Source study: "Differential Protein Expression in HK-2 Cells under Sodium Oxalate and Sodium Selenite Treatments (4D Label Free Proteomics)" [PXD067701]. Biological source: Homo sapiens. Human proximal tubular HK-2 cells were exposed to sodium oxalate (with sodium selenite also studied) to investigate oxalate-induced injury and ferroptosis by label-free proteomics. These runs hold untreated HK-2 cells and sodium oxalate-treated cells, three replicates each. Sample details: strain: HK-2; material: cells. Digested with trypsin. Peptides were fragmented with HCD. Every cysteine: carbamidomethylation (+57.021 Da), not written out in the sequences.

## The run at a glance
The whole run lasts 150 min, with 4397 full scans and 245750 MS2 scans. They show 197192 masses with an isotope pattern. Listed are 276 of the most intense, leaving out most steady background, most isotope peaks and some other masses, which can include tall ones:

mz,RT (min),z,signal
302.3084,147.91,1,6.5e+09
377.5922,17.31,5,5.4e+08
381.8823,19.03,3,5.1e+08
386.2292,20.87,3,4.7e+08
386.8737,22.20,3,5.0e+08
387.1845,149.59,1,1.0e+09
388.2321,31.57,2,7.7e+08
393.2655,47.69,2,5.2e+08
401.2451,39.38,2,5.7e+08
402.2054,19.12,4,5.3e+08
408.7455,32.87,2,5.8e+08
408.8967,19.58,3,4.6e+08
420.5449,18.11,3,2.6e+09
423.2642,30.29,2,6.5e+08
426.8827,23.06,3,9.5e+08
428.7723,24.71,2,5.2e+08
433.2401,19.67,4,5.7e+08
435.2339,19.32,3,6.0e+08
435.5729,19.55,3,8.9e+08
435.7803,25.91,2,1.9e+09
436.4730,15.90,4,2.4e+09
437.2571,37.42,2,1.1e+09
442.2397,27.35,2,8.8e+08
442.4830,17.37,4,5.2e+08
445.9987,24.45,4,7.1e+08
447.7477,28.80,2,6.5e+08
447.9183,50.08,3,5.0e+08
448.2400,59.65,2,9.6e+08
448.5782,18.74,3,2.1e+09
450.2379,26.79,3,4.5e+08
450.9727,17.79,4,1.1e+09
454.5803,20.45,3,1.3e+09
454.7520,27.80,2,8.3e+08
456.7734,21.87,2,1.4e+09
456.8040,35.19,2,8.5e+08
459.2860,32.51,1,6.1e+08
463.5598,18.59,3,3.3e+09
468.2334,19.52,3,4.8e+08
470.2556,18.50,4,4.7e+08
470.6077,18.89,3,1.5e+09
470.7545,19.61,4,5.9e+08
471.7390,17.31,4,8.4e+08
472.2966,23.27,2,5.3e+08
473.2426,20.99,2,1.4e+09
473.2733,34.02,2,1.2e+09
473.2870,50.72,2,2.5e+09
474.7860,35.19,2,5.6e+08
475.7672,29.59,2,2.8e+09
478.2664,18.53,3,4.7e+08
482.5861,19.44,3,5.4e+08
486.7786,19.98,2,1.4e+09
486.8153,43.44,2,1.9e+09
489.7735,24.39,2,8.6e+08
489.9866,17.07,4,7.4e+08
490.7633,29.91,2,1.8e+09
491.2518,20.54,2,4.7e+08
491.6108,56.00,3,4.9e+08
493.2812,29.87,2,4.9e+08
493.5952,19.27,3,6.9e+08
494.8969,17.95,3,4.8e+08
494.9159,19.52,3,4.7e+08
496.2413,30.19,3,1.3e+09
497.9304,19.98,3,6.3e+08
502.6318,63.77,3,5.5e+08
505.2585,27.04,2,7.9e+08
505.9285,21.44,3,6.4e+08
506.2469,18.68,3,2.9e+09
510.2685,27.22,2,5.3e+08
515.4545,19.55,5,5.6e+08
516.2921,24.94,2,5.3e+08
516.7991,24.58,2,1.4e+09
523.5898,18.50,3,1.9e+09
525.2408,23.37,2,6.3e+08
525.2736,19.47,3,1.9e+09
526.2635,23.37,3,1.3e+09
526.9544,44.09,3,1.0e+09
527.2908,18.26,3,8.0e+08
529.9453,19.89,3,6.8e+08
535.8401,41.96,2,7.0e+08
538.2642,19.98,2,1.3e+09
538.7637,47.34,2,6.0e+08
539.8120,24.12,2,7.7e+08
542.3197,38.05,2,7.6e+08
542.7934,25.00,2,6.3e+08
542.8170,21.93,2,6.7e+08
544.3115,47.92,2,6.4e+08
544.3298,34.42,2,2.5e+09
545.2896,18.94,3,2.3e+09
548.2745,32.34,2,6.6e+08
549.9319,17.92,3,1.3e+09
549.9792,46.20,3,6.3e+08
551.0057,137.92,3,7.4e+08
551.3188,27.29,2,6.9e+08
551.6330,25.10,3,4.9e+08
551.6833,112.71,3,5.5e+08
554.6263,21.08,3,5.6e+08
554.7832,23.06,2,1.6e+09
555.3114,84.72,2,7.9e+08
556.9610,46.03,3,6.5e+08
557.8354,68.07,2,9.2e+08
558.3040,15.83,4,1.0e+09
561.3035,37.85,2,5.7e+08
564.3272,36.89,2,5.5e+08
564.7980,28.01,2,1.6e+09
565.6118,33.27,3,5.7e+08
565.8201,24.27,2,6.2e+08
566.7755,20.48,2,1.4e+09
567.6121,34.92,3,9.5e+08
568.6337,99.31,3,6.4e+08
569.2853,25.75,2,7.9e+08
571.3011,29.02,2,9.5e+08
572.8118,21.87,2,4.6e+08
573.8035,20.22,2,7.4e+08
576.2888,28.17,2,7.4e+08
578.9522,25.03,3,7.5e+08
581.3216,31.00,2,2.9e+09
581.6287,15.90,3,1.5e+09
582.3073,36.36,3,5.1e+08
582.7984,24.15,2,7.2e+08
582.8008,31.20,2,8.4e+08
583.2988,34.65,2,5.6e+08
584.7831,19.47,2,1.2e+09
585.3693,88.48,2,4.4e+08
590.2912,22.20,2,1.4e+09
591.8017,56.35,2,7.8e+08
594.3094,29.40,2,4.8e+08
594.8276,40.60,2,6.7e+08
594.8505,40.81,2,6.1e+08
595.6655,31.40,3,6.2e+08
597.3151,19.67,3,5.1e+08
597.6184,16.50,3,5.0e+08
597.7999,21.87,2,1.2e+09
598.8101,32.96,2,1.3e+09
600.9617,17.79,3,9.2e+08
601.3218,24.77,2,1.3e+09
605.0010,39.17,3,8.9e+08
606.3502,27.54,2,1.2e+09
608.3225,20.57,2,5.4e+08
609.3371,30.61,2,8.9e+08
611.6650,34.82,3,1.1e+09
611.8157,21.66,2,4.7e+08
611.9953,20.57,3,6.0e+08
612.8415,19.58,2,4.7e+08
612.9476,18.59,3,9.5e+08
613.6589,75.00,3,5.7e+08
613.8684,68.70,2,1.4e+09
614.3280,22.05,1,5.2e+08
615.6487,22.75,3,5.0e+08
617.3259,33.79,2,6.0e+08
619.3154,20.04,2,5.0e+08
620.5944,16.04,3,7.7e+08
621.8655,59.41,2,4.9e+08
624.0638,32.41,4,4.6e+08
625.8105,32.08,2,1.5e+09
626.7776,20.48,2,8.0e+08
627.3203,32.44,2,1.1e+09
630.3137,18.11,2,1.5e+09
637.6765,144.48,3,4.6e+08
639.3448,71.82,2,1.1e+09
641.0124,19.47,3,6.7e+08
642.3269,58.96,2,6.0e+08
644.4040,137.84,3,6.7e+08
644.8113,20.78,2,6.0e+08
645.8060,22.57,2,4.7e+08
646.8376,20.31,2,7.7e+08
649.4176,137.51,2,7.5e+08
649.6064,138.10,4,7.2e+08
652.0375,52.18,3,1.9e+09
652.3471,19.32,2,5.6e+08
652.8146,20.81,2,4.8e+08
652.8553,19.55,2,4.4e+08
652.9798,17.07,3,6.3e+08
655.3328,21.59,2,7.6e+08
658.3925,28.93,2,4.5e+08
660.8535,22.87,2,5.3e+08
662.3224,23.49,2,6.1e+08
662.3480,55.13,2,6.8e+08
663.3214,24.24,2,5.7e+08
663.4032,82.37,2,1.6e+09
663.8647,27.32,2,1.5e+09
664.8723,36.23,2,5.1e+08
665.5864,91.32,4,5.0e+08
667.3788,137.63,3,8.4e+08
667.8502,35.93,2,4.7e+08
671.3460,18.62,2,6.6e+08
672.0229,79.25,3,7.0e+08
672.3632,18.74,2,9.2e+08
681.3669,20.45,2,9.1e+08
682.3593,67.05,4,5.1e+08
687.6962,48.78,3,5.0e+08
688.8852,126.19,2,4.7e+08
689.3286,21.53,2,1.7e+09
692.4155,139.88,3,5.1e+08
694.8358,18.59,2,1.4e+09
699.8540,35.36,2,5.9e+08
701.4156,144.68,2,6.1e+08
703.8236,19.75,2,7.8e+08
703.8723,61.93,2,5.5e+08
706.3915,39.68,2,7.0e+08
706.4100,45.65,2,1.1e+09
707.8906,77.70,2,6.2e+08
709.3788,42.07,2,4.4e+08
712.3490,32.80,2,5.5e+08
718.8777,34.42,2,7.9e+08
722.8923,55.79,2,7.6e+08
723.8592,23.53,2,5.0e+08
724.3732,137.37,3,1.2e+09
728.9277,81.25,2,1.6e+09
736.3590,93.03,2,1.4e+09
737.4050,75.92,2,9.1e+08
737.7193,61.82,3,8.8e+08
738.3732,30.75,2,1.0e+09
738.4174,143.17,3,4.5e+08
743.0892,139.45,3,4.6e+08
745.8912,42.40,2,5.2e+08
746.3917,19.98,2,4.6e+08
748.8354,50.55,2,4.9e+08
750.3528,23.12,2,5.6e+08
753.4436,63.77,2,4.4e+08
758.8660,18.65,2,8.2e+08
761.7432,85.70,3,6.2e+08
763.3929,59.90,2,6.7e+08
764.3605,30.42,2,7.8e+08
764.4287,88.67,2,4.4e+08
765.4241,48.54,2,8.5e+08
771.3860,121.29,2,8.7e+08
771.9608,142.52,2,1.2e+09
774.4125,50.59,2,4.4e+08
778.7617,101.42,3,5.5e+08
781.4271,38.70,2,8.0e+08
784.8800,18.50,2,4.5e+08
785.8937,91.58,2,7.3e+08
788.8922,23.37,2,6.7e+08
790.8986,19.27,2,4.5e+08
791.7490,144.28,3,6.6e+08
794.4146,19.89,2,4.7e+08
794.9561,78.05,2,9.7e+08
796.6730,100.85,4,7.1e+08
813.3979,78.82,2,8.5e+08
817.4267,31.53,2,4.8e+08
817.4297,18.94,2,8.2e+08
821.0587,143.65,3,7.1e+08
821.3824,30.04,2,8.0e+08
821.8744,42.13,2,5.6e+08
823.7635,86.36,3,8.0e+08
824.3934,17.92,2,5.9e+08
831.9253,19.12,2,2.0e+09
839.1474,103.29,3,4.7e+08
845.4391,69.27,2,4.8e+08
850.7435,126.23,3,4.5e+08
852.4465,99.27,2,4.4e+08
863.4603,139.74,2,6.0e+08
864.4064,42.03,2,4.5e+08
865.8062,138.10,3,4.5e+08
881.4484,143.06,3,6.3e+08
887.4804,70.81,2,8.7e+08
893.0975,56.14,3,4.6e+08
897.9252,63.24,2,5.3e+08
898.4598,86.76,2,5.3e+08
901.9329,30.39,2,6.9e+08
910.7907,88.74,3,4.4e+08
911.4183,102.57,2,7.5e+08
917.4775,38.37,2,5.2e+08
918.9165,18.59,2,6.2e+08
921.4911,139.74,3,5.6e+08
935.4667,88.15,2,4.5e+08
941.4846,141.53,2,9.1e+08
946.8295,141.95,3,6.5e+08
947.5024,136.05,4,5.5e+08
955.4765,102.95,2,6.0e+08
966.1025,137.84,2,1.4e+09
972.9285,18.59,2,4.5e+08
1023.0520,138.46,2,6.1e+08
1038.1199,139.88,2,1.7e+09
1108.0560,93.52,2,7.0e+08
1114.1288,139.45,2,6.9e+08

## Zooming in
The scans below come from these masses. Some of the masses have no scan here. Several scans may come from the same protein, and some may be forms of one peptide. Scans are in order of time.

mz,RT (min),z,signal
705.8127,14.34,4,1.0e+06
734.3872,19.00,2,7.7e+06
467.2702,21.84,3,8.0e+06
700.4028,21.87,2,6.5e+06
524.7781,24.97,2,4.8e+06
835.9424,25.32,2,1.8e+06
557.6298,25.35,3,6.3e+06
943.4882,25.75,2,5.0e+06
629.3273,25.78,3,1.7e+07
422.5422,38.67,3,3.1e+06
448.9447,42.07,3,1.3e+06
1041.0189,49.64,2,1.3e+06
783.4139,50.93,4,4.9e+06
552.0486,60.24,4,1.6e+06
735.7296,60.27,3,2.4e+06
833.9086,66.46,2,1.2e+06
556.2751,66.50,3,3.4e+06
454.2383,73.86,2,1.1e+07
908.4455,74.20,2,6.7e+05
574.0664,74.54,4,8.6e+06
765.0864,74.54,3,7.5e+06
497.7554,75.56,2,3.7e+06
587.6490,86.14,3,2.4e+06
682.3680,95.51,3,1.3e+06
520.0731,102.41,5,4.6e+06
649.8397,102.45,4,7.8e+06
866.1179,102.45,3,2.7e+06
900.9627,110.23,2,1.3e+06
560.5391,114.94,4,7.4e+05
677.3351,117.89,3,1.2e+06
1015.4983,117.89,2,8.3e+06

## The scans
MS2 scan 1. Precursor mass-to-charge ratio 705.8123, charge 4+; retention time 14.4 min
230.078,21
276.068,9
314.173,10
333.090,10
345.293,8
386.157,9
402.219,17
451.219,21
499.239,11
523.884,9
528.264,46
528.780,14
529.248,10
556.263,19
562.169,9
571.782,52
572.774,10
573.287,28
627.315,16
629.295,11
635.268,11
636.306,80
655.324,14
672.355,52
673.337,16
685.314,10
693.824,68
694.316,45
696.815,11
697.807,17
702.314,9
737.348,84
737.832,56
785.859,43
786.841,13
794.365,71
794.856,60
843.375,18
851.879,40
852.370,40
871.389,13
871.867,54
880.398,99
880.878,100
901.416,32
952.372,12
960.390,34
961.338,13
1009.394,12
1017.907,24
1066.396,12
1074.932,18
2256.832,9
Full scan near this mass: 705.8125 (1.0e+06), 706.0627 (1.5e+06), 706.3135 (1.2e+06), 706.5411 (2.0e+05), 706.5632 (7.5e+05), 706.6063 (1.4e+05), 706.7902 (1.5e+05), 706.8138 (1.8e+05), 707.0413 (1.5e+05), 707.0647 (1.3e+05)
Matched peaks:
y8^2+: 528.264
y9^2+ +S: 571.782
y10^2+ +E: 636.306
y11^2+ +D: 693.824
y12^2+ +S: 737.348
y13^2+ +N: 794.365
y14^2+ +D: 851.879
y15^2+ +G: 880.398
y16^2+ +C: 960.390
y17^2+ +D: 1017.907
y18^2+ +N: 1074.932
b3 +KLC: 402.219
b5 +NG: 573.287
b6 +V: 672.355
b8 +ND: 901.416
b8^2+: 451.219
y5-17: 685.314
y15-18^2+: 871.389
y15-17^2+: 871.867
y17-17^2+: 1009.394
y18-17^2+: 1066.396
b4-17: 499.239
b5-17: 556.263
b6-17: 655.324
internal-ND: 230.078
internal-DC: 276.068
internal-DCG: 333.090
Possible sequences: {"KLCNGVNDCGDNSDESPQQNCRPR": "highly likely"}
Protein: Low-density lipoprotein receptor-related protein 4 (LRP4, O75096)

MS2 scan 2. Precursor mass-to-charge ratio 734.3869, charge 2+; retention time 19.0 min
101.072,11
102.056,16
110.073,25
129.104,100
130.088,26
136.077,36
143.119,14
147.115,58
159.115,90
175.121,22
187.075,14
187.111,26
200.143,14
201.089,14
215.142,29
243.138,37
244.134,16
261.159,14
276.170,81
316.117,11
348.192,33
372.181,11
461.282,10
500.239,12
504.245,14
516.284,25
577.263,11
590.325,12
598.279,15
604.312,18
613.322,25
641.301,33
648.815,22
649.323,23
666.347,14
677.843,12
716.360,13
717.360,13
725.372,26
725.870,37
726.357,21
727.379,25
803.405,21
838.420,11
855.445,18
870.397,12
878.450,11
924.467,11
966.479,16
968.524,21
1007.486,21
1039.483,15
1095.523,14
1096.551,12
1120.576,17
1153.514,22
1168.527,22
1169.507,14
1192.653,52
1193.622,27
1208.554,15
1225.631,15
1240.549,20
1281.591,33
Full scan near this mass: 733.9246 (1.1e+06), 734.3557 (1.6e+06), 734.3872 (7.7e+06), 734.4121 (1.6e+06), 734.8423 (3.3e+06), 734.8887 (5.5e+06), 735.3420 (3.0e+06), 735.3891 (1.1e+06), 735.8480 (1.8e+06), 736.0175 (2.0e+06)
Matched peaks:
y1 +K: 147.115
y2 +N: 261.159
y3 +S: 348.192
y4 +I: 461.282
y5 +E: 590.325
y6 +H: 727.379
y7 +Q: 855.445
y8 +L: 968.524
y10 +EQ: 1225.631
y11^2+ +E: 677.843
b2 +LE: 243.138
b3 +E: 372.181
b4 +Q: 500.239
b5 +L: 613.322
b7 +QH: 878.450
b8 +E: 1007.486
b8^2+: 504.245
b9 +I: 1120.576
b10^2+ +S: 604.312
y1-18: 129.104
y1-17: 130.088
y2-17: 244.134
y7-17: 838.420
a2: 215.142
prec-18^2+: 725.372
prec-17^2+: 725.870
immonium Q: 101.072
immonium E: 102.056
immonium H: 110.073
Possible sequences: {"LEEQLQHEISNK": "almost certain"}
Protein: Kinectin (KTN1, Q86UP2)

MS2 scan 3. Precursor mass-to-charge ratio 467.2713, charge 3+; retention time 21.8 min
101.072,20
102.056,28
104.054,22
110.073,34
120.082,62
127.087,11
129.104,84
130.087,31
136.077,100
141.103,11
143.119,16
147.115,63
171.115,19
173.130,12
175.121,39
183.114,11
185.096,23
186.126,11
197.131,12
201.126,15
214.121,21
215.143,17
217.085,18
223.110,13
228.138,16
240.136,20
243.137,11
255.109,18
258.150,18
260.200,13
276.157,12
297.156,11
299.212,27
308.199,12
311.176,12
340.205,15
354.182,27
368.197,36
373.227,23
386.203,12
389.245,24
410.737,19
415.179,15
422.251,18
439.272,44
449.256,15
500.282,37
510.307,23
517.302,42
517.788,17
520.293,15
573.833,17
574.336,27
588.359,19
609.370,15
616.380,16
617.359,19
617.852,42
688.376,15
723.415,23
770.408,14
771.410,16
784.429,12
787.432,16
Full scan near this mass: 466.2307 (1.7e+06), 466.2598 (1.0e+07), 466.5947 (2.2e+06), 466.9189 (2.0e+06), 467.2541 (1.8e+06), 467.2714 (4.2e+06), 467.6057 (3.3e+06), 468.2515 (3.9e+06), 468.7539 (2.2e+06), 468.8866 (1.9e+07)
Matched peaks:
y1 +K: 147.115
y2 +E: 276.157
y3 +L: 389.245
y4 +Q: 517.302
y5 +V: 616.380
y7 +GN: 787.432
b4: 500.282
b7 +IGN: 784.429
y1-18: 129.104
y1-17: 130.087
y2-18: 258.150
y7-17: 770.408
immonium Q: 101.072
immonium E: 102.056
Possible sequences: {"LKEEIGNVQLEK": "almost certain"}
Protein: Kinectin (KTN1, Q86UP2)

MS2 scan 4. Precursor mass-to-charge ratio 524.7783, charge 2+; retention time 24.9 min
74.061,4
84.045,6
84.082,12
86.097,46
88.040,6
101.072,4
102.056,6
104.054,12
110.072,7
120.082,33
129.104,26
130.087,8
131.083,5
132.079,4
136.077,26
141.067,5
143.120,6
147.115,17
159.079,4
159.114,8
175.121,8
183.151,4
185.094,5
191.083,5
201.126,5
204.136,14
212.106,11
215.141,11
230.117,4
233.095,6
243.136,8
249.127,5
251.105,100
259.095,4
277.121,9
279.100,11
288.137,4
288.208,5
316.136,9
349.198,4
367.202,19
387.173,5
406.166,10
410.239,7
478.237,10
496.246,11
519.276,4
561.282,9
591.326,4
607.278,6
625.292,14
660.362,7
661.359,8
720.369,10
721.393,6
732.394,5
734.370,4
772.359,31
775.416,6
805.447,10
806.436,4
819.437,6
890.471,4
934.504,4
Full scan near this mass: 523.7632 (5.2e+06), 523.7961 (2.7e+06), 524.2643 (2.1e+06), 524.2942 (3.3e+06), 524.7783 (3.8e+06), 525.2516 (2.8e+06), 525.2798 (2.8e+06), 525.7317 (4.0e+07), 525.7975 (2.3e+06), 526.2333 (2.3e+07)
Matched peaks:
y1 +K: 147.115
y3 +MA: 349.198
y4 +E: 478.237
y5 +L: 591.326
y6 +E: 720.369
y7 +V: 819.437
y8 +A: 890.471
b2 +GT: 159.079
b3 +A: 230.117
y1-18: 129.104
y1-17: 130.087
y2-17: 201.126
b2-18: 141.067
b3-18: 212.106
a2: 131.083
immonium T: 74.061
immonium E-18: 84.045
immonium K-17: 84.082
immonium L/I: 86.097
immonium E: 102.056
immonium M: 104.054
Possible sequences: {"GTAVELEMAK": "almost certain"}
Protein: Tropomodulin-3 (TMOD3, Q9NYL9)

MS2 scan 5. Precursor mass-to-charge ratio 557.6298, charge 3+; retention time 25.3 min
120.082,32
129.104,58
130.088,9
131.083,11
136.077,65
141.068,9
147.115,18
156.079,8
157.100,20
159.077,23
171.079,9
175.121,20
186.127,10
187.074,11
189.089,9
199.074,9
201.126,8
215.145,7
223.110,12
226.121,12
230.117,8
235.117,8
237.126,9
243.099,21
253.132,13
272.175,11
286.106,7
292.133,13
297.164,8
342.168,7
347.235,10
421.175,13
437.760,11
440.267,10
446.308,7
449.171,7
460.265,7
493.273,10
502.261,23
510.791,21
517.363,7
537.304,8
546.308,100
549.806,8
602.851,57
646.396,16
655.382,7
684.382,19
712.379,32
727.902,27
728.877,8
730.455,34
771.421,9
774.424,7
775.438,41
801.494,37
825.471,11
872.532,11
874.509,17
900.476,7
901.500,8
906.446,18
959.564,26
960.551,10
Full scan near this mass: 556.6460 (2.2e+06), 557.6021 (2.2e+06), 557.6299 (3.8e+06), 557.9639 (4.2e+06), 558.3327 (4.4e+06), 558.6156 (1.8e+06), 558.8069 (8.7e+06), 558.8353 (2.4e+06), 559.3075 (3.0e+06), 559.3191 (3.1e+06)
Matched peaks:
y1 +R: 175.121
y2 +P: 272.175
y7^2+: 460.265
y8^2+ +T: 510.791
y9^2+ +A: 546.308
y10^2+ +I: 602.851
y11^2+ +Y: 684.382
y12^2+ +S: 727.902
y13^2+ +S: 771.421
y7-18: 901.500
y9-18^2+: 537.304
b2-18: 199.074
b3-18: 286.106
b4-18: 449.171
a2: 189.089
immonium Y: 136.077
Possible sequences: {"ESSYIATQYSLRPR": "almost certain"}
Protein: Delta(14)-sterol reductase LBR (LBR, Q14739)

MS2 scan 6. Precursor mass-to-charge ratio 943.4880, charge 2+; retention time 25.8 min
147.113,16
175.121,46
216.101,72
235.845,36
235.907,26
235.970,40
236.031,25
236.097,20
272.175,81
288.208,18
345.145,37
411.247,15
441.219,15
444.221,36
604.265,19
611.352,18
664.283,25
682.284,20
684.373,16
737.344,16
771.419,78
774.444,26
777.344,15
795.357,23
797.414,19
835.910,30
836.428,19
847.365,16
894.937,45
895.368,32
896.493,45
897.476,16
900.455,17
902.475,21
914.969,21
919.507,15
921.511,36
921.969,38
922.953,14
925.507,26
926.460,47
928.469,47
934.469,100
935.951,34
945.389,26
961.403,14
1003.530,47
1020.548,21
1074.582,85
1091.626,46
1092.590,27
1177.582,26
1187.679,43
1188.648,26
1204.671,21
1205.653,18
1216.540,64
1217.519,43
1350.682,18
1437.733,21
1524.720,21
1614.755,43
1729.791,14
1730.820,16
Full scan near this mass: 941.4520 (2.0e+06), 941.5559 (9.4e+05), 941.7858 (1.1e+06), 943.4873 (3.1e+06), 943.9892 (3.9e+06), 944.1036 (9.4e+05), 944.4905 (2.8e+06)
Against scan 5, the neutral mass is about 215.09 Da heavier. The peaks in common include scan 5's y1, y2, y11^2+ and y13^2+.
Matched peaks:
y1 +R: 175.121
y2 +P: 272.175
y7: 919.507
y8 +T: 1020.548
y10 +IA: 1204.671
y11^2+ +Y: 684.373
y13^2+ +SS: 771.419
b2 +SQ: 216.101
b3 +E: 345.145
b6 +SSY: 682.284
b7 +I: 795.357
b14: 1614.755
y3-17: 411.247
y5-17: 611.352
y6-17: 774.444
y7-17: 902.475
y8-17: 1003.530
y9-17: 1074.582
y10-17: 1187.679
y12-17: 1437.733
b7-18: 777.344
prec-18^2+: 934.469
Possible sequences: {"SQESSYIATQYSLRPR": "almost certain"}
Protein: Delta(14)-sterol reductase LBR (LBR, Q14739)

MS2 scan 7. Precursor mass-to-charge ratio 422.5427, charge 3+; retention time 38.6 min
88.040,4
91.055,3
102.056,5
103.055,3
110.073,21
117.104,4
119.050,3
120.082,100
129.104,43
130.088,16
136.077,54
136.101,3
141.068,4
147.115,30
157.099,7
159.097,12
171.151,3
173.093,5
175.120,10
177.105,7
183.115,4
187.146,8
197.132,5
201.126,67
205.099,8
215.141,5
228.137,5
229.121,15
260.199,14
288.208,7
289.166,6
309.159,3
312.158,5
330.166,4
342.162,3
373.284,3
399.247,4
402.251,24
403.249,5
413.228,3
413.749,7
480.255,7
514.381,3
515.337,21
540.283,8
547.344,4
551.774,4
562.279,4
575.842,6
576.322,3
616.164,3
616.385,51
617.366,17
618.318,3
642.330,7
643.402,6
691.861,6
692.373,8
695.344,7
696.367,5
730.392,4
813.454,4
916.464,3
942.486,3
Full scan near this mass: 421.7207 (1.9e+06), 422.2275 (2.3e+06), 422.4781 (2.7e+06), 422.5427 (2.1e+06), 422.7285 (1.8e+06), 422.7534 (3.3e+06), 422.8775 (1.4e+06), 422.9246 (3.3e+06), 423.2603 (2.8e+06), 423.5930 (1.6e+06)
Matched peaks:
y1 +K: 147.115
y4 +GFE: 480.255
y5^2+ +H: 309.159
y6 +L: 730.392
y7 +W: 916.464
y9^2+ +GE: 551.774
y1-18: 129.104
y1-17: 130.088
internal-HGF: 342.162
immonium E: 102.056
immonium H: 110.073
immonium F: 120.082
immonium Y: 136.077
Possible sequences: {"YGEWLHGFEK": "highly likely"}
Protein: Kinectin (KTN1, Q86UP2)

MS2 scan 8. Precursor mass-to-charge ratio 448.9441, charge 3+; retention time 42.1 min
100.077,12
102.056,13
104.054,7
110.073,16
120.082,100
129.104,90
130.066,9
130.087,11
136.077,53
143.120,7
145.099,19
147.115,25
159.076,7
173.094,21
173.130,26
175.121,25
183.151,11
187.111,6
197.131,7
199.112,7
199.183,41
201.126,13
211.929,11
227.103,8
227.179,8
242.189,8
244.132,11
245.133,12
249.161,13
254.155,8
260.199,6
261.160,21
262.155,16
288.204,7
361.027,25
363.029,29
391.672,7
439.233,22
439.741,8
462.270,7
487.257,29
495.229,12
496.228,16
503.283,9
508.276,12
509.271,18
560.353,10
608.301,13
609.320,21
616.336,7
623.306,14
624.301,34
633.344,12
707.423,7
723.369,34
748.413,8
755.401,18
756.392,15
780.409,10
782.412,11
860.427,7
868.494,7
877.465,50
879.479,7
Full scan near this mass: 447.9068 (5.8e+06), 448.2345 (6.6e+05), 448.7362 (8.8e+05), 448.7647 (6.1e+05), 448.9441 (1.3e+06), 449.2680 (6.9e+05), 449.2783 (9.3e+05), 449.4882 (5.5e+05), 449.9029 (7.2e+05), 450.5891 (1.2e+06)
Matched peaks:
y1 +R: 175.121
y2 +S: 262.155
y4 +SI: 462.270
y6 +GN: 633.344
y7 +F: 780.409
y8 +P: 877.465
y8^2+: 439.233
y9^2+ +K: 503.283
b2 +LI: 227.179
y8-17: 860.427
a2: 199.183
immonium F: 120.082
Possible sequences: {"LILKPFGNSISR": "almost certain"}
Protein: Delta(14)-sterol reductase LBR (LBR, Q14739)

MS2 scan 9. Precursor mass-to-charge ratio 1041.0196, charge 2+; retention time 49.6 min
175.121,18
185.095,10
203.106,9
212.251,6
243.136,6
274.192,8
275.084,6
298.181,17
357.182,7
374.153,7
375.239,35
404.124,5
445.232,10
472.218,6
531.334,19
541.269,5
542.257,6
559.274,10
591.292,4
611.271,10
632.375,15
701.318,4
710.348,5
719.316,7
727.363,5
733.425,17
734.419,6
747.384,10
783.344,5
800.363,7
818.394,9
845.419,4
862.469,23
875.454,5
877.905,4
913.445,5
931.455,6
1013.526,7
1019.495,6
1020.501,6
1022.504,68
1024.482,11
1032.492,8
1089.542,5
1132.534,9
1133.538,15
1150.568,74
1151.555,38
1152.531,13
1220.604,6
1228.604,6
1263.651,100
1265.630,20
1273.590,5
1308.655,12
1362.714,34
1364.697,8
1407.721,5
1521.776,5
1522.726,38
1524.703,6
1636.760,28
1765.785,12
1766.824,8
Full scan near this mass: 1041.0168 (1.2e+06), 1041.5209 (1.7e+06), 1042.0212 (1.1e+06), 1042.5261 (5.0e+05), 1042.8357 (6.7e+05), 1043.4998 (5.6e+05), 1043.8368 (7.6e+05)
Matched peaks:
y1 +R: 175.121
y2 +V: 274.192
y3 +T: 375.239
y5 +GV: 531.334
y6 +T: 632.375
y7 +T: 733.425
y8 +E: 862.469
y9 +C: 1022.504
y10 +Q: 1150.568
y11 +L: 1263.651
y12 +V: 1362.714
y13 +C: 1522.726
y14 +N: 1636.760
b2 +TT: 203.106
b4 +LE: 445.232
b5 +N: 559.274
b6 +C: 719.316
b7 +V: 818.394
b8 +L: 931.455
y8-17: 845.419
y10-18: 1132.534
y10-17: 1133.538
b2-18: 185.095
b3-18: 298.181
b5-18: 541.269
b5-17: 542.257
b7-18: 800.363
b8-18: 913.445
prec-17^2+: 1032.492
internal-LE: 243.136
internal-NC: 275.084
internal-LEN: 357.182
internal-NCV: 374.153
internal-ENC: 404.124
Possible sequences: {"TTLENCVLQCETTGVTVR": "almost certain"}
Protein: SHC SH2 domain-binding protein 1 (SHCBP1, Q8NEM2)

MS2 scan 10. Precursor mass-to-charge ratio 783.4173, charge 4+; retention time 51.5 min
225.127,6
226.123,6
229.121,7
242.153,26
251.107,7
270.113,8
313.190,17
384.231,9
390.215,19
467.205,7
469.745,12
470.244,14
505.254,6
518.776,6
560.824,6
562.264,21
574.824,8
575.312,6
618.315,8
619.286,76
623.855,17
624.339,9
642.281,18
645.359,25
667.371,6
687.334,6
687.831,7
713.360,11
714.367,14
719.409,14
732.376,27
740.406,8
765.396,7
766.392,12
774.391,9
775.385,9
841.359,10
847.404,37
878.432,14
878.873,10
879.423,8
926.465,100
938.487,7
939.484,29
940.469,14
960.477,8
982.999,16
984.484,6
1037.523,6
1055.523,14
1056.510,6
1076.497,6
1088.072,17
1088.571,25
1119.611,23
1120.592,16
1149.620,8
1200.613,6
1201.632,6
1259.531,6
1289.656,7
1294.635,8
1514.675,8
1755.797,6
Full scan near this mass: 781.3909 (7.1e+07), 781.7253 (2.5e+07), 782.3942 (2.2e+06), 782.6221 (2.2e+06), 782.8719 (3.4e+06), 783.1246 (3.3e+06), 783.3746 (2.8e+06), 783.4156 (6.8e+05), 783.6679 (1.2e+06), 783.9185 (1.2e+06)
Matched peaks:
y4: 505.254
b2 +LQ: 242.153
b3 +A: 313.190
b7: 740.406
b9 +QA: 939.484
b13: 1289.656
b15^2+ +EL: 766.392
b18^2+ +EKM: 960.477
b2-17: 225.127
Possible sequences: {"LQALANEQAAAAHELEKMQQSVYVKDDK at M+2": "about even"}
Protein: Kinectin (KTN1, Q86UP2), if the peptide is right

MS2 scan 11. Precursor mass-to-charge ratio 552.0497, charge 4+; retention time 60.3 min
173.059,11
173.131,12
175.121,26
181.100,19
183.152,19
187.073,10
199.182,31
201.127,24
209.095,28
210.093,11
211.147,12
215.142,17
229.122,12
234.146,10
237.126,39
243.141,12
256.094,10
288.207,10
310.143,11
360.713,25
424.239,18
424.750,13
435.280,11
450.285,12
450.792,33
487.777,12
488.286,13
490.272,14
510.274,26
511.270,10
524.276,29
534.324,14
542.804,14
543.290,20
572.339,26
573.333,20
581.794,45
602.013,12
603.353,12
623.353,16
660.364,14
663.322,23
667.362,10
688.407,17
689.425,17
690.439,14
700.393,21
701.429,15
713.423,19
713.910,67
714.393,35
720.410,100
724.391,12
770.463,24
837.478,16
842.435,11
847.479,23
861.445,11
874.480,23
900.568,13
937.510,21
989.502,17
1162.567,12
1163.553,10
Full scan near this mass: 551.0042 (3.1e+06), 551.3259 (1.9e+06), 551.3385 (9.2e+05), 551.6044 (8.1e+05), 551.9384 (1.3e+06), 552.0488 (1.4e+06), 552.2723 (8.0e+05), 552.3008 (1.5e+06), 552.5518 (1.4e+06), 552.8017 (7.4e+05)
Matched peaks:
y1 +R: 175.121
y4 +TSF: 510.274
y5 +L: 623.353
y6 +P: 720.410
y6^2+: 360.713
y7^2+ +K: 424.750
y11^2+: 660.364
y12^2+ +K: 724.391
b2 +DG: 173.059
b3-18: 256.094
Possible sequences: {"DGTELELKENDIKPLTSFR": "highly likely"}
Protein: Delta(14)-sterol reductase LBR (LBR, Q14739)

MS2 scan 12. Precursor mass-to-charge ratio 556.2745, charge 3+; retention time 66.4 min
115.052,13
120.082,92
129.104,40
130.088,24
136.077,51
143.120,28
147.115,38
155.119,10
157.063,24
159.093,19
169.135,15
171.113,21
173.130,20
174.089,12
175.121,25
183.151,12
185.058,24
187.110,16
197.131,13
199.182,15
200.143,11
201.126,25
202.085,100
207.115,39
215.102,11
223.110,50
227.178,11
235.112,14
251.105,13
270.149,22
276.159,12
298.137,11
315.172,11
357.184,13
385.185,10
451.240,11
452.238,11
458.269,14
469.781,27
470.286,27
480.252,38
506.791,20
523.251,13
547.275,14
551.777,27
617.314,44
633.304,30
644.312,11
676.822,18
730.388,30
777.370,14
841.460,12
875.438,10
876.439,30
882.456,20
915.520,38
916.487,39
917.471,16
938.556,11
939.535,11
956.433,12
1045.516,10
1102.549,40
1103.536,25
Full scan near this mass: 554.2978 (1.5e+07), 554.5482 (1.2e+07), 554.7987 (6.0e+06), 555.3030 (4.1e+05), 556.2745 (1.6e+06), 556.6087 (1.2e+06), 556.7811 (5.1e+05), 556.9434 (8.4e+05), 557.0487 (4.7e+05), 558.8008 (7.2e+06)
Relative to scan 7, the neutral mass is about 401.20 Da heavier. Recurring here: that scan's y1, y4, y6 and y9^2+.
Matched peaks:
y1 +K: 147.115
y2 +E: 276.159
y4 +GF: 480.252
y5 +H: 617.314
y6 +L: 730.388
y7 +W: 916.487
y8 +E: 1045.516
y9 +G: 1102.549
y9^2+: 551.777
y10^2+ +Y: 633.304
y11^2+ +S: 676.822
b2 +SN: 202.085
b3 +L: 315.172
y1-18: 129.104
y1-17: 130.088
y6-17^2+: 357.184
b2-17: 185.058
b3-17: 298.137
a2: 174.089
internal-LS-28: 173.130
internal-LS: 201.126
internal-SY-28: 223.110
internal-SY: 251.105
immonium F: 120.082
immonium Y: 136.077
immonium W: 159.093
Possible sequences: {"SNLSYGEWLHGFEK": "almost certain"}
Protein: Kinectin (KTN1, Q86UP2)

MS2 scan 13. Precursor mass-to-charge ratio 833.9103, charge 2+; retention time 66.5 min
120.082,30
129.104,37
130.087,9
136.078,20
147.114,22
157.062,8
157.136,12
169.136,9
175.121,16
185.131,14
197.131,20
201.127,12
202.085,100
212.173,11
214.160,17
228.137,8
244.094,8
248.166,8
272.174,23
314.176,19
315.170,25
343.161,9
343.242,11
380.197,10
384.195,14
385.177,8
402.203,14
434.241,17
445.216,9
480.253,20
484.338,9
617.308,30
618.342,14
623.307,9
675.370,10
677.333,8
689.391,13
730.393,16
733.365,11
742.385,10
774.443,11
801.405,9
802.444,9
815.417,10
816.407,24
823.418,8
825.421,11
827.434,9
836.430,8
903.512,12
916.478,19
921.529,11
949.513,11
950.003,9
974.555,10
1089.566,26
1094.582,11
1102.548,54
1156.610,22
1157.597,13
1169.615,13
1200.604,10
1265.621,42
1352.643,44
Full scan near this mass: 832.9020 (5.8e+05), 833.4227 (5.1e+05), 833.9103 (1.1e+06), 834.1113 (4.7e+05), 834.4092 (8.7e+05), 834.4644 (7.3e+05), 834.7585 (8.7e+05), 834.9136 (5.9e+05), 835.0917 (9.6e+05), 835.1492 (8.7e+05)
The same neutral mass as scan 12, at another charge and at about the same time. Shared peaks include that scan's b2, b3, y1, y4, y5, y6, y7 and y9.
Matched peaks:
y1 +K: 147.114
y4 +GFE: 480.253
y5 +H: 617.308
y6 +L: 730.393
y7 +W: 916.478
y9 +GE: 1102.548
y10 +Y: 1265.621
y11 +S: 1352.643
y12^2+ +L: 733.365
b2 +SN: 202.085
b3 +L: 315.170
b4 +S: 402.203
y1-18: 129.104
y1-17: 130.087
b4-18: 384.195
b4-17: 385.177
internal-LS: 201.127
internal-NL: 228.137
immonium F: 120.082
immonium Y: 136.078
Possible sequences: {"SNLSYGEWLHGFEK": "almost certain"}
Protein: Kinectin (KTN1, Q86UP2)

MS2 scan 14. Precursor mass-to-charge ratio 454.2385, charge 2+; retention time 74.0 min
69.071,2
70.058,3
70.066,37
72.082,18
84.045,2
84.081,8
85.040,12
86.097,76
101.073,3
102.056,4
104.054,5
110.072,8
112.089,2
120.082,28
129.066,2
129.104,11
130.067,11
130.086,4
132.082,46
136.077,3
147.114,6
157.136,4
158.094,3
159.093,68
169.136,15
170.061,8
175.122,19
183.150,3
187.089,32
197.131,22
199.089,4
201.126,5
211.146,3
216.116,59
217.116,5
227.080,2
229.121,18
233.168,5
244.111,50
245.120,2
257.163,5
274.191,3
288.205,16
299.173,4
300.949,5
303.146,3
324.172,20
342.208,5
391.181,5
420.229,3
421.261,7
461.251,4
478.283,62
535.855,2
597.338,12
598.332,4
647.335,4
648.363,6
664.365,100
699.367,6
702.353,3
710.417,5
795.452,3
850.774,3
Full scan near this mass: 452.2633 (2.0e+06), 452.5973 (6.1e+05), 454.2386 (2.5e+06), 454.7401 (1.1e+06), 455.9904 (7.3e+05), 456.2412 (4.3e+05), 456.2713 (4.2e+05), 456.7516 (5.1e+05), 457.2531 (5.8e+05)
Matched peaks:
y1 +R: 175.122
y2 +V: 274.191
y3 +F: 421.261
y4 +G: 478.283
y5 +W: 664.365
b2 +GW: 244.111
y1-17: 158.094
y2-17: 257.163
y4-17: 461.251
y5-17: 647.335
y5-17^2+: 324.172
a2: 216.116
internal-WGF: 391.181
immonium V: 72.082
immonium R-17: 112.089
immonium F: 120.082
immonium W: 159.093
Possible sequences: {"GWWGFVR": "almost certain"}
Protein: Delta(14)-sterol reductase LBR (LBR, Q14739)

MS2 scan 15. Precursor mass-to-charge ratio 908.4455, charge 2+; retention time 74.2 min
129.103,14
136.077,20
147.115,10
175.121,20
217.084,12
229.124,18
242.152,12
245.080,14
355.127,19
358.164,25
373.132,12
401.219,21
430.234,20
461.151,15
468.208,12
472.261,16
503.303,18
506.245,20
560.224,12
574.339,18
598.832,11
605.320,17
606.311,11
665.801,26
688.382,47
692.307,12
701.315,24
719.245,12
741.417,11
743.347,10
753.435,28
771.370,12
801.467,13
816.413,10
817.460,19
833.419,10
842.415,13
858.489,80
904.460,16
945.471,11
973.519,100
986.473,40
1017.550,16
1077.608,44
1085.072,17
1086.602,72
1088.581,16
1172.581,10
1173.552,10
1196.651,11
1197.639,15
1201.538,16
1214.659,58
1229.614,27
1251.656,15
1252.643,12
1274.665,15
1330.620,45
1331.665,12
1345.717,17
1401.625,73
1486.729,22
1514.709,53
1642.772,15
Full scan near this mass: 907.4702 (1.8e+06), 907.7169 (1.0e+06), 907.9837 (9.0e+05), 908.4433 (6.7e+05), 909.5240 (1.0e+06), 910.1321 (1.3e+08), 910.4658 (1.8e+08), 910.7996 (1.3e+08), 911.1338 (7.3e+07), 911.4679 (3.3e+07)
Matched peaks:
y1 +R: 175.121
y3 +PE: 401.219
y4 +A: 472.261
y8: 816.413
y9 +E: 945.471
y12 +GGL: 1172.581
y13 +G: 1229.614
y14 +T: 1330.620
b4: 373.132
b8: 701.315
y13-18^2+: 606.311
b4-18: 355.127
b5-18: 468.208
Possible sequences: {"[+42.0106]-ADGSLTGGGLEAAAMAPER": "highly likely"}
Protein: SHC SH2 domain-binding protein 1 (SHCBP1, Q8NEM2)

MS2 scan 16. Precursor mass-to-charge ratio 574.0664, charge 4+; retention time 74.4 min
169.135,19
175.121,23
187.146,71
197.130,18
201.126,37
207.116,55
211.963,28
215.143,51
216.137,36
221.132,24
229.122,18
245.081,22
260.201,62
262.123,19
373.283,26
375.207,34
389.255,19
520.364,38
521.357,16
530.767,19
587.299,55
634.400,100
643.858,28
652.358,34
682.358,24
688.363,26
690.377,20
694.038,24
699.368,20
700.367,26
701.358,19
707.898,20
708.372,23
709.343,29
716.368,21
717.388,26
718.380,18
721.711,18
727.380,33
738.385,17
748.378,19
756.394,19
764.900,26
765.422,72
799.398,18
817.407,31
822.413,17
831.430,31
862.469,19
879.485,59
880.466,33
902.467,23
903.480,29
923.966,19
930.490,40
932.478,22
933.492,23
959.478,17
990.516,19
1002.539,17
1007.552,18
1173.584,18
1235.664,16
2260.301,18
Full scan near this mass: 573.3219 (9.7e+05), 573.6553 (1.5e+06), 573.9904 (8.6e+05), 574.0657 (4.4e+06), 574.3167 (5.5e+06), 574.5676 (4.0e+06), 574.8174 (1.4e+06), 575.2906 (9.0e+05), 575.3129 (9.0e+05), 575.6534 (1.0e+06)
Matched peaks:
y2 +LK: 260.201
y3 +L: 373.283
y3^2+: 187.146
y4 +F: 520.364
y5 +N: 634.400
y6 +M: 765.422
y7 +N: 879.485
y8 +Q: 1007.552
y10 +DI: 1235.664
y15^2+: 932.478
y18^3+ +TSK: 727.380
b2 +LT: 215.143
b6: 688.363
b7 +E: 817.407
b8 +L: 930.490
b10 +KD: 1173.584
b10^2+: 587.299
b11^2+ +I: 643.858
b13^2+ +QN: 764.900
b18^3+: 716.368
y7-17: 862.469
y8-17: 990.516
y15-17^2+: 923.966
b2-18: 197.130
b7-18: 799.398
b12-17^2+: 699.368
b13-17^2+: 756.394
internal-DI-28: 201.126
internal-SK: 216.137
internal-DI: 229.122
internal-NF: 262.123
internal-NFL: 375.207
Possible sequences: {"LTSKEEELKDIQNMNFLLK": "almost certain"}
Protein: Kinectin (KTN1, Q86UP2)

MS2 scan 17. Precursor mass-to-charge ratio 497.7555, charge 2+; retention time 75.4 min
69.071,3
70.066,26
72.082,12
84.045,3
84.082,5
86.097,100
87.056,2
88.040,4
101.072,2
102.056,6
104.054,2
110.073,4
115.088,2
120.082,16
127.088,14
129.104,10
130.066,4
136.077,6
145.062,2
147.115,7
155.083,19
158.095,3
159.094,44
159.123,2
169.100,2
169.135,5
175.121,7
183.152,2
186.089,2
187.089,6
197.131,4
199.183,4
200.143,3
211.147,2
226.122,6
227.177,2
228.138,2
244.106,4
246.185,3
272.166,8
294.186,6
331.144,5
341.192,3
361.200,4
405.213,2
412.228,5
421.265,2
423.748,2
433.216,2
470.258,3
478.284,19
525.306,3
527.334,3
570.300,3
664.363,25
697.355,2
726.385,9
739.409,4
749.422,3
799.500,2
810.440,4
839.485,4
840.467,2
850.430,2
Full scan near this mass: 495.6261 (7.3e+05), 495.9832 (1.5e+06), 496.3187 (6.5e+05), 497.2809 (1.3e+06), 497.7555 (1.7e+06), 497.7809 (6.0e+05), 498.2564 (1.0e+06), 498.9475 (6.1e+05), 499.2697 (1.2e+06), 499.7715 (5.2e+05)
Against scan 14, the neutral mass is about 87.03 Da heavier. The peaks in common include that scan's y1, y3, y4 and y5. Shifted by that mass: scan 14's b2 to 331.144 (b3 here).
Matched peaks:
y1 +R: 175.121
y3 +FV: 421.265
y4 +G: 478.284
y5 +W: 664.363
b2 +SG: 145.062
b3 +W: 331.144
y1-17: 158.095
immonium V: 72.082
immonium F: 120.082
immonium W: 159.094
Possible sequences: {"SGWWGFVR": "highly likely"}
Protein: Delta(14)-sterol reductase LBR (LBR, Q14739)

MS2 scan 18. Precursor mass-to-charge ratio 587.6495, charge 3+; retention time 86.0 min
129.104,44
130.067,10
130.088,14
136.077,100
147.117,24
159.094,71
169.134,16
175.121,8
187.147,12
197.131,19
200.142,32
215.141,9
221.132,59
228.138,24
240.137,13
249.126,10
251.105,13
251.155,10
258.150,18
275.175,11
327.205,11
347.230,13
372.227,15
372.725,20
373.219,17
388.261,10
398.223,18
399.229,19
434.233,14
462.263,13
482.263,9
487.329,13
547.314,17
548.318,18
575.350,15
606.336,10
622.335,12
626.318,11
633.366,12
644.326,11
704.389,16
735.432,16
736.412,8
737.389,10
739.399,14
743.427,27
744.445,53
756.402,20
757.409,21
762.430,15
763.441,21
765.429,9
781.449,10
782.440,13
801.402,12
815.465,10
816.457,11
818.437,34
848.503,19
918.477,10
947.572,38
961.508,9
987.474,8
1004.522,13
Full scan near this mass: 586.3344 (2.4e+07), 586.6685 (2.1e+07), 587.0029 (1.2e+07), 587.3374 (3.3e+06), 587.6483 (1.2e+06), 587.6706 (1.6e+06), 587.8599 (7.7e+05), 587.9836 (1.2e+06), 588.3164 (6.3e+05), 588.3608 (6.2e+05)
Matched peaks:
y1 +K: 147.117
y3 +SL: 347.230
y4 +D: 462.263
y5 +L: 575.350
y6 +E: 704.389
y7 +N: 818.437
y8 +W: 1004.522
y14^2+: 816.457
b2 +EK: 258.150
b6: 644.326
b7 +L: 757.409
y1-18: 129.104
y1-17: 130.088
y7-17: 801.402
y8-17: 987.474
y11-18^2+: 622.335
b2-18: 240.137
b4-18: 482.263
b6-18: 626.318
b7-18: 739.399
immonium W: 159.094
Possible sequences: {"EKEISGLWNELDSLK": "almost certain"}
Protein: Kinectin (KTN1, Q86UP2)

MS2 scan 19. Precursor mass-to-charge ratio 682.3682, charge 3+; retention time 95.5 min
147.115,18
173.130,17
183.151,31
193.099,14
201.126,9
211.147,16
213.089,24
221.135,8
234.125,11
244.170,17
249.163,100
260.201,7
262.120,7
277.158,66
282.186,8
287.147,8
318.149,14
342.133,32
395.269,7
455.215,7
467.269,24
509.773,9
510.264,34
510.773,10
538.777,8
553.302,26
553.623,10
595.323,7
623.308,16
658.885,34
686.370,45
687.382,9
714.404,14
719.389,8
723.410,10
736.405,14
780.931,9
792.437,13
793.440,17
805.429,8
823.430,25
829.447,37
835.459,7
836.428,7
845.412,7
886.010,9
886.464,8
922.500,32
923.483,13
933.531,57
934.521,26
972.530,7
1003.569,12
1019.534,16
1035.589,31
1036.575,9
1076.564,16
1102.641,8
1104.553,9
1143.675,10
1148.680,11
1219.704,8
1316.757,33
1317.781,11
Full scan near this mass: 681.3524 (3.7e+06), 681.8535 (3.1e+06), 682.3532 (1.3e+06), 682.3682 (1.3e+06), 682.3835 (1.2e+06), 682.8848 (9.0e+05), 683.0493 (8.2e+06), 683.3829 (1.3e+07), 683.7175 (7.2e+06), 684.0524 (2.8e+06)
Matched peaks: -
Possible sequences: none found

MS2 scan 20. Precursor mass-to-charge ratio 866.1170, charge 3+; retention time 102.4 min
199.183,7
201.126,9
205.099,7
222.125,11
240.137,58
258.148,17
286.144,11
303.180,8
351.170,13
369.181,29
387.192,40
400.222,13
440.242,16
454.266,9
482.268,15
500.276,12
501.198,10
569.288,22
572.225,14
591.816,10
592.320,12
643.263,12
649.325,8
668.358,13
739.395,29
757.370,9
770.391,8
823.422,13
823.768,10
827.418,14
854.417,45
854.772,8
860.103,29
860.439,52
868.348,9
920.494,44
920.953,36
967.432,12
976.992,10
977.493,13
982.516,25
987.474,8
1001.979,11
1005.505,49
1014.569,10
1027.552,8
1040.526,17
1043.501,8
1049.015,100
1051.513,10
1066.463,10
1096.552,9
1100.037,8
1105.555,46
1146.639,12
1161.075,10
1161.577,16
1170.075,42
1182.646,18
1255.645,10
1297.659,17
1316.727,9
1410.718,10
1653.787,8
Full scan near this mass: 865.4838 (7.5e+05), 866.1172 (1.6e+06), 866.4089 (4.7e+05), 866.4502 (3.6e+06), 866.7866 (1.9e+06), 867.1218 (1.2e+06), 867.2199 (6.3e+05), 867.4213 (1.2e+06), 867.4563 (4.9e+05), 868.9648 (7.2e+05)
Against scan 18, the neutral mass is about 835.40 Da heavier. Recurring here: scan 18's b2. Moved by the same mass: that scan's y1 to 982.516 (y8 here), y3 to 1182.646 (y10 here), y4 to 1297.659 (y11 here).
Matched peaks:
y2 +QR: 303.180
y3 +H: 440.242
y4 +E: 569.288
y5 +V: 668.358
y6 +A: 739.395
y7 +D: 854.417
y8 +K: 982.516
y10 +SL: 1182.646
y10^2+: 591.816
y11 +D: 1297.659
y11^2+: 649.325
y12 +L: 1410.718
y13^2+ +E: 770.391
y14 +N: 1653.787
y14^2+: 827.418
y16^2+ +LW: 976.992
y17^2+ +G: 1005.505
y18^2+ +S: 1049.015
y19^2+ +I: 1105.555
y20^2+ +E: 1170.075
b2 +EK: 258.148
b3 +E: 387.192
b4 +I: 500.276
y19-18^2+: 1096.552
y20-18^2+: 1161.075
y20-17^2+: 1161.577
b2-18: 240.137
b3-18: 369.181
b4-18: 482.268
b9-17: 1040.526
b16-17^2+: 920.953
prec-18^3+: 860.103
prec-17^3+: 860.439
internal-IS: 201.126
internal-DAV: 286.144
y10^2+ isotope: 592.320
y16^2+ isotope: 977.493
Possible sequences: {"EKEISGLWNELDSLKDAVEHQR": "almost certain"}
Protein: Kinectin (KTN1, Q86UP2)

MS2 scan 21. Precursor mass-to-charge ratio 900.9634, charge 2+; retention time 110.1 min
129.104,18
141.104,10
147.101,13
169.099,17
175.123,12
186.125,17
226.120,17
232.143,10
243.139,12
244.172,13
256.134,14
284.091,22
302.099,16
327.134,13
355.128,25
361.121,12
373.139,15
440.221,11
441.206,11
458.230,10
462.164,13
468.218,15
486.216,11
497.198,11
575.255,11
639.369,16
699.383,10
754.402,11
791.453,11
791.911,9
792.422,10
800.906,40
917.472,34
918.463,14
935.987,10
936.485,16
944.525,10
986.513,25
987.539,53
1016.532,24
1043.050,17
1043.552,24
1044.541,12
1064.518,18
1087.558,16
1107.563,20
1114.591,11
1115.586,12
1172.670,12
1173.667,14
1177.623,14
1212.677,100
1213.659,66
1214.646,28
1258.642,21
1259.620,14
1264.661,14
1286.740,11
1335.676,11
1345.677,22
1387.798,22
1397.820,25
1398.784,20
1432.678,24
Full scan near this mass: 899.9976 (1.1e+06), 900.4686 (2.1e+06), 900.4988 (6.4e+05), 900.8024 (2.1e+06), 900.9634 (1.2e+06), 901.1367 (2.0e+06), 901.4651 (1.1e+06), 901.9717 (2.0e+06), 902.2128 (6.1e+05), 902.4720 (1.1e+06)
Matched peaks:
y1 +R: 175.123
y2 +G: 232.143
y5 +FFI: 639.369
y6 +D: 754.402
y7 +Y: 917.472
y8 +V: 1016.532
y9 +A: 1087.558
y11 +GN: 1258.642
y12 +S: 1345.677
y13 +S: 1432.678
y15^2+ +PA: 800.906
y15-18^2+: 791.911
Possible sequences: {"LSPASSGNAVYDFFIGR": "almost certain"}
Protein: Delta(14)-sterol reductase LBR (LBR, Q14739)

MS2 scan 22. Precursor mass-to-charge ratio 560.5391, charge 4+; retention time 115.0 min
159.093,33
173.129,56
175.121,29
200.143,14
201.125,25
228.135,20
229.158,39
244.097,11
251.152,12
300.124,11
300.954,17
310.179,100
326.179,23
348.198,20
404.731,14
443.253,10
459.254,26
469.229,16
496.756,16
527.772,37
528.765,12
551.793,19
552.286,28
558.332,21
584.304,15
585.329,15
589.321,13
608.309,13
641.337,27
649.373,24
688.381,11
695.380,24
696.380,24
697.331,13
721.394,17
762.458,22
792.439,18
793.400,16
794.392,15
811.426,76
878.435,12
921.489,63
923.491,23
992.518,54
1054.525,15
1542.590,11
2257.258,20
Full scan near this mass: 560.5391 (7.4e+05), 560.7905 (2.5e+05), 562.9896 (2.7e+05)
Matched peaks:
y1 +R: 175.121
y3 +FH: 459.254
y5 +HV: 695.380
y5^2+: 348.198
y6^2+ +I: 404.731
y7 +D: 923.491
y8 +M: 1054.525
y8^2+: 527.772
y9^2+ +L: 584.304
y10^2+ +N: 641.337
y11-17^2+: 697.331
b3-18: 326.179
y5 isotope: 696.380
Possible sequences: {"ETLQENLENLMDIHVFHR at M+1": "highly likely"}
Protein: Low-density lipoprotein receptor-related protein 4 (LRP4, O75096)

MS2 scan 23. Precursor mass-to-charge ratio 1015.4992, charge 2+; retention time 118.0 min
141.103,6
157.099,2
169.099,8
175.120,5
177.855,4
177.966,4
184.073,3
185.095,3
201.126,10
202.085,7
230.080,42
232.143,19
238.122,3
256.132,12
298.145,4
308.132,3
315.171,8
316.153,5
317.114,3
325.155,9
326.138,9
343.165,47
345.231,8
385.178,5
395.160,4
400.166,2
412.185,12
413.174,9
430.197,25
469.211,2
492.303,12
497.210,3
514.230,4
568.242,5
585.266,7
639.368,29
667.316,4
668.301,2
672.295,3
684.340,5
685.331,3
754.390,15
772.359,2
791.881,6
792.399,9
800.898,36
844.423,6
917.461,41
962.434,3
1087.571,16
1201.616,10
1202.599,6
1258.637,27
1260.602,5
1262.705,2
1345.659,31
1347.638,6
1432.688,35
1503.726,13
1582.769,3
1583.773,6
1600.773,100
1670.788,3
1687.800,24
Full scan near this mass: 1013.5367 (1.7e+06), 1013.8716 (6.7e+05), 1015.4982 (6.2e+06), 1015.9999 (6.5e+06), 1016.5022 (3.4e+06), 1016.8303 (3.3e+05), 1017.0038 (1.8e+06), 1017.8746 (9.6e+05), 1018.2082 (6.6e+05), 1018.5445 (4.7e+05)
Relative to scan 21, the neutral mass is about 229.07 Da heavier. Recurring here: scan 21's y5, y6, y7, y9, y11, y12, y13 and y15^2+.
Matched peaks:
y1 +R: 175.120
y2 +G: 232.143
y3 +I: 345.231
y4 +F: 492.303
y5 +F: 639.368
y6 +D: 754.390
y7 +Y: 917.461
y9 +AV: 1087.571
y10 +N: 1201.616
y11 +G: 1258.637
y12 +S: 1345.659
y13 +S: 1432.688
y14 +A: 1503.726
y15 +P: 1600.773
y15^2+: 800.898
y16 +S: 1687.800
y16^2+: 844.423
b2 +ND: 230.080
b3 +L: 343.165
b4 +S: 430.197
b7 +PAS: 685.331
b8 +S: 772.359
y15-18: 1582.769
y15-17: 1583.773
y15-18^2+: 791.881
y15-17^2+: 792.399
y16-17: 1670.788
b3-18: 325.155
b3-17: 326.138
b4-18: 412.185
b4-17: 413.174
b7-18: 667.316
b7-17: 668.301
a2: 202.085
a3: 315.171
internal-PA-28: 141.103
internal-SP-28: 157.099
internal-PA: 169.099
internal-SP: 185.095
internal-LS: 201.126
internal-SPA-18: 238.122
internal-SPA: 256.132
internal-DLS-18: 298.145
internal-DLS: 316.153
internal-PASSGN: 514.230
Possible sequences: {"NDLSPASSGNAVYDFFIGR": "almost certain"}
Protein: Delta(14)-sterol reductase LBR (LBR, Q14739)

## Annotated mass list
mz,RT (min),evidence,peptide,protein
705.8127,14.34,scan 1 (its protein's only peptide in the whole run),KLCNGVNDCGDNSDESPQQNCRPR,LRP4 (rests on one peptide)
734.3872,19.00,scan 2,LEEQLQHEISNK,KTN1
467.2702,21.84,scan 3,LKEEIGNVQLEK,KTN1
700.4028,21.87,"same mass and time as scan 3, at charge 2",LKEEIGNVQLEK,KTN1
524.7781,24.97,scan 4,GTAVELEMAK,TMOD3
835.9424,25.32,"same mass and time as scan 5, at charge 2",ESSYIATQYSLRPR,LBR
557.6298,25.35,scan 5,ESSYIATQYSLRPR,LBR
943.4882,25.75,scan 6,SQESSYIATQYSLRPR,LBR
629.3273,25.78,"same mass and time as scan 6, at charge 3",SQESSYIATQYSLRPR,LBR
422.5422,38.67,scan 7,YGEWLHGFEK,KTN1
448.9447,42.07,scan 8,LILKPFGNSISR,LBR
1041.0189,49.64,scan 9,TTLENCVLQCETTGVTVR,SHCBP1
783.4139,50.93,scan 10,LQALANEQAAAAHELEKMQQSVYVKDDK at M+2 (uncertain),"KTN1, if the peptide is right"
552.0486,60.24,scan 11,DGTELELKENDIKPLTSFR,LBR
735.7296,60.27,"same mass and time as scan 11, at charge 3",DGTELELKENDIKPLTSFR,LBR
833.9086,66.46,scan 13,SNLSYGEWLHGFEK,KTN1
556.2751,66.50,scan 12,SNLSYGEWLHGFEK,KTN1
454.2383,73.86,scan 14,GWWGFVR,LBR
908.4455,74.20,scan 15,[+42.0106]-ADGSLTGGGLEAAAMAPER,SHCBP1
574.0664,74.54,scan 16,LTSKEEELKDIQNMNFLLK,KTN1
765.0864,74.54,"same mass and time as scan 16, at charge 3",LTSKEEELKDIQNMNFLLK,KTN1
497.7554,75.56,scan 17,SGWWGFVR,LBR
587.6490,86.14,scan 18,EKEISGLWNELDSLK,KTN1
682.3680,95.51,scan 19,unlabelled,-
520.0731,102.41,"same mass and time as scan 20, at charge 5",EKEISGLWNELDSLKDAVEHQR,KTN1
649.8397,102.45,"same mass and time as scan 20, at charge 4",EKEISGLWNELDSLKDAVEHQR,KTN1
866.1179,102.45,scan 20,EKEISGLWNELDSLKDAVEHQR,KTN1
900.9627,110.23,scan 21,LSPASSGNAVYDFFIGR,LBR
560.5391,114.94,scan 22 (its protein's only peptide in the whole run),ETLQENLENLMDIHVFHR at M+1,LRP4 (rests on one peptide)
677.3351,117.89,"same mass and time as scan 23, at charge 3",NDLSPASSGNAVYDFFIGR,LBR
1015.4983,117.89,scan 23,NDLSPASSGNAVYDFFIGR,LBR

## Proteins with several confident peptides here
- Scans 1 and 22: 2 peptides of Low-density lipoprotein receptor-related protein 4 (LRP4, O75096). These scans cover residues 329-352 and 980-997 of its 1905 residues.
- Scans 2, 3, 7, 12, 13, 16, 18 and 20: 7 peptides of Kinectin (KTN1, Q86UP2). These scans cover residues 630-648, 685-696, 841-852, 1005-1026 and 1087-1100 of its 1357 residues. Scan 10 may belong here too.
- Scans 5, 6, 8, 11, 14, 17, 21 and 23: 8 peptides of Delta(14)-sterol reductase LBR (LBR, Q14739). These scans cover residues 43-61, 120-131, 156-171, 354-372 and 537-544 of its 615 residues.
- Scans 9 and 15: 2 peptides of SHC SH2 domain-binding protein 1 (SHCBP1, Q8NEM2). These scans cover residues 2-20 and 455-472 of its 672 residues.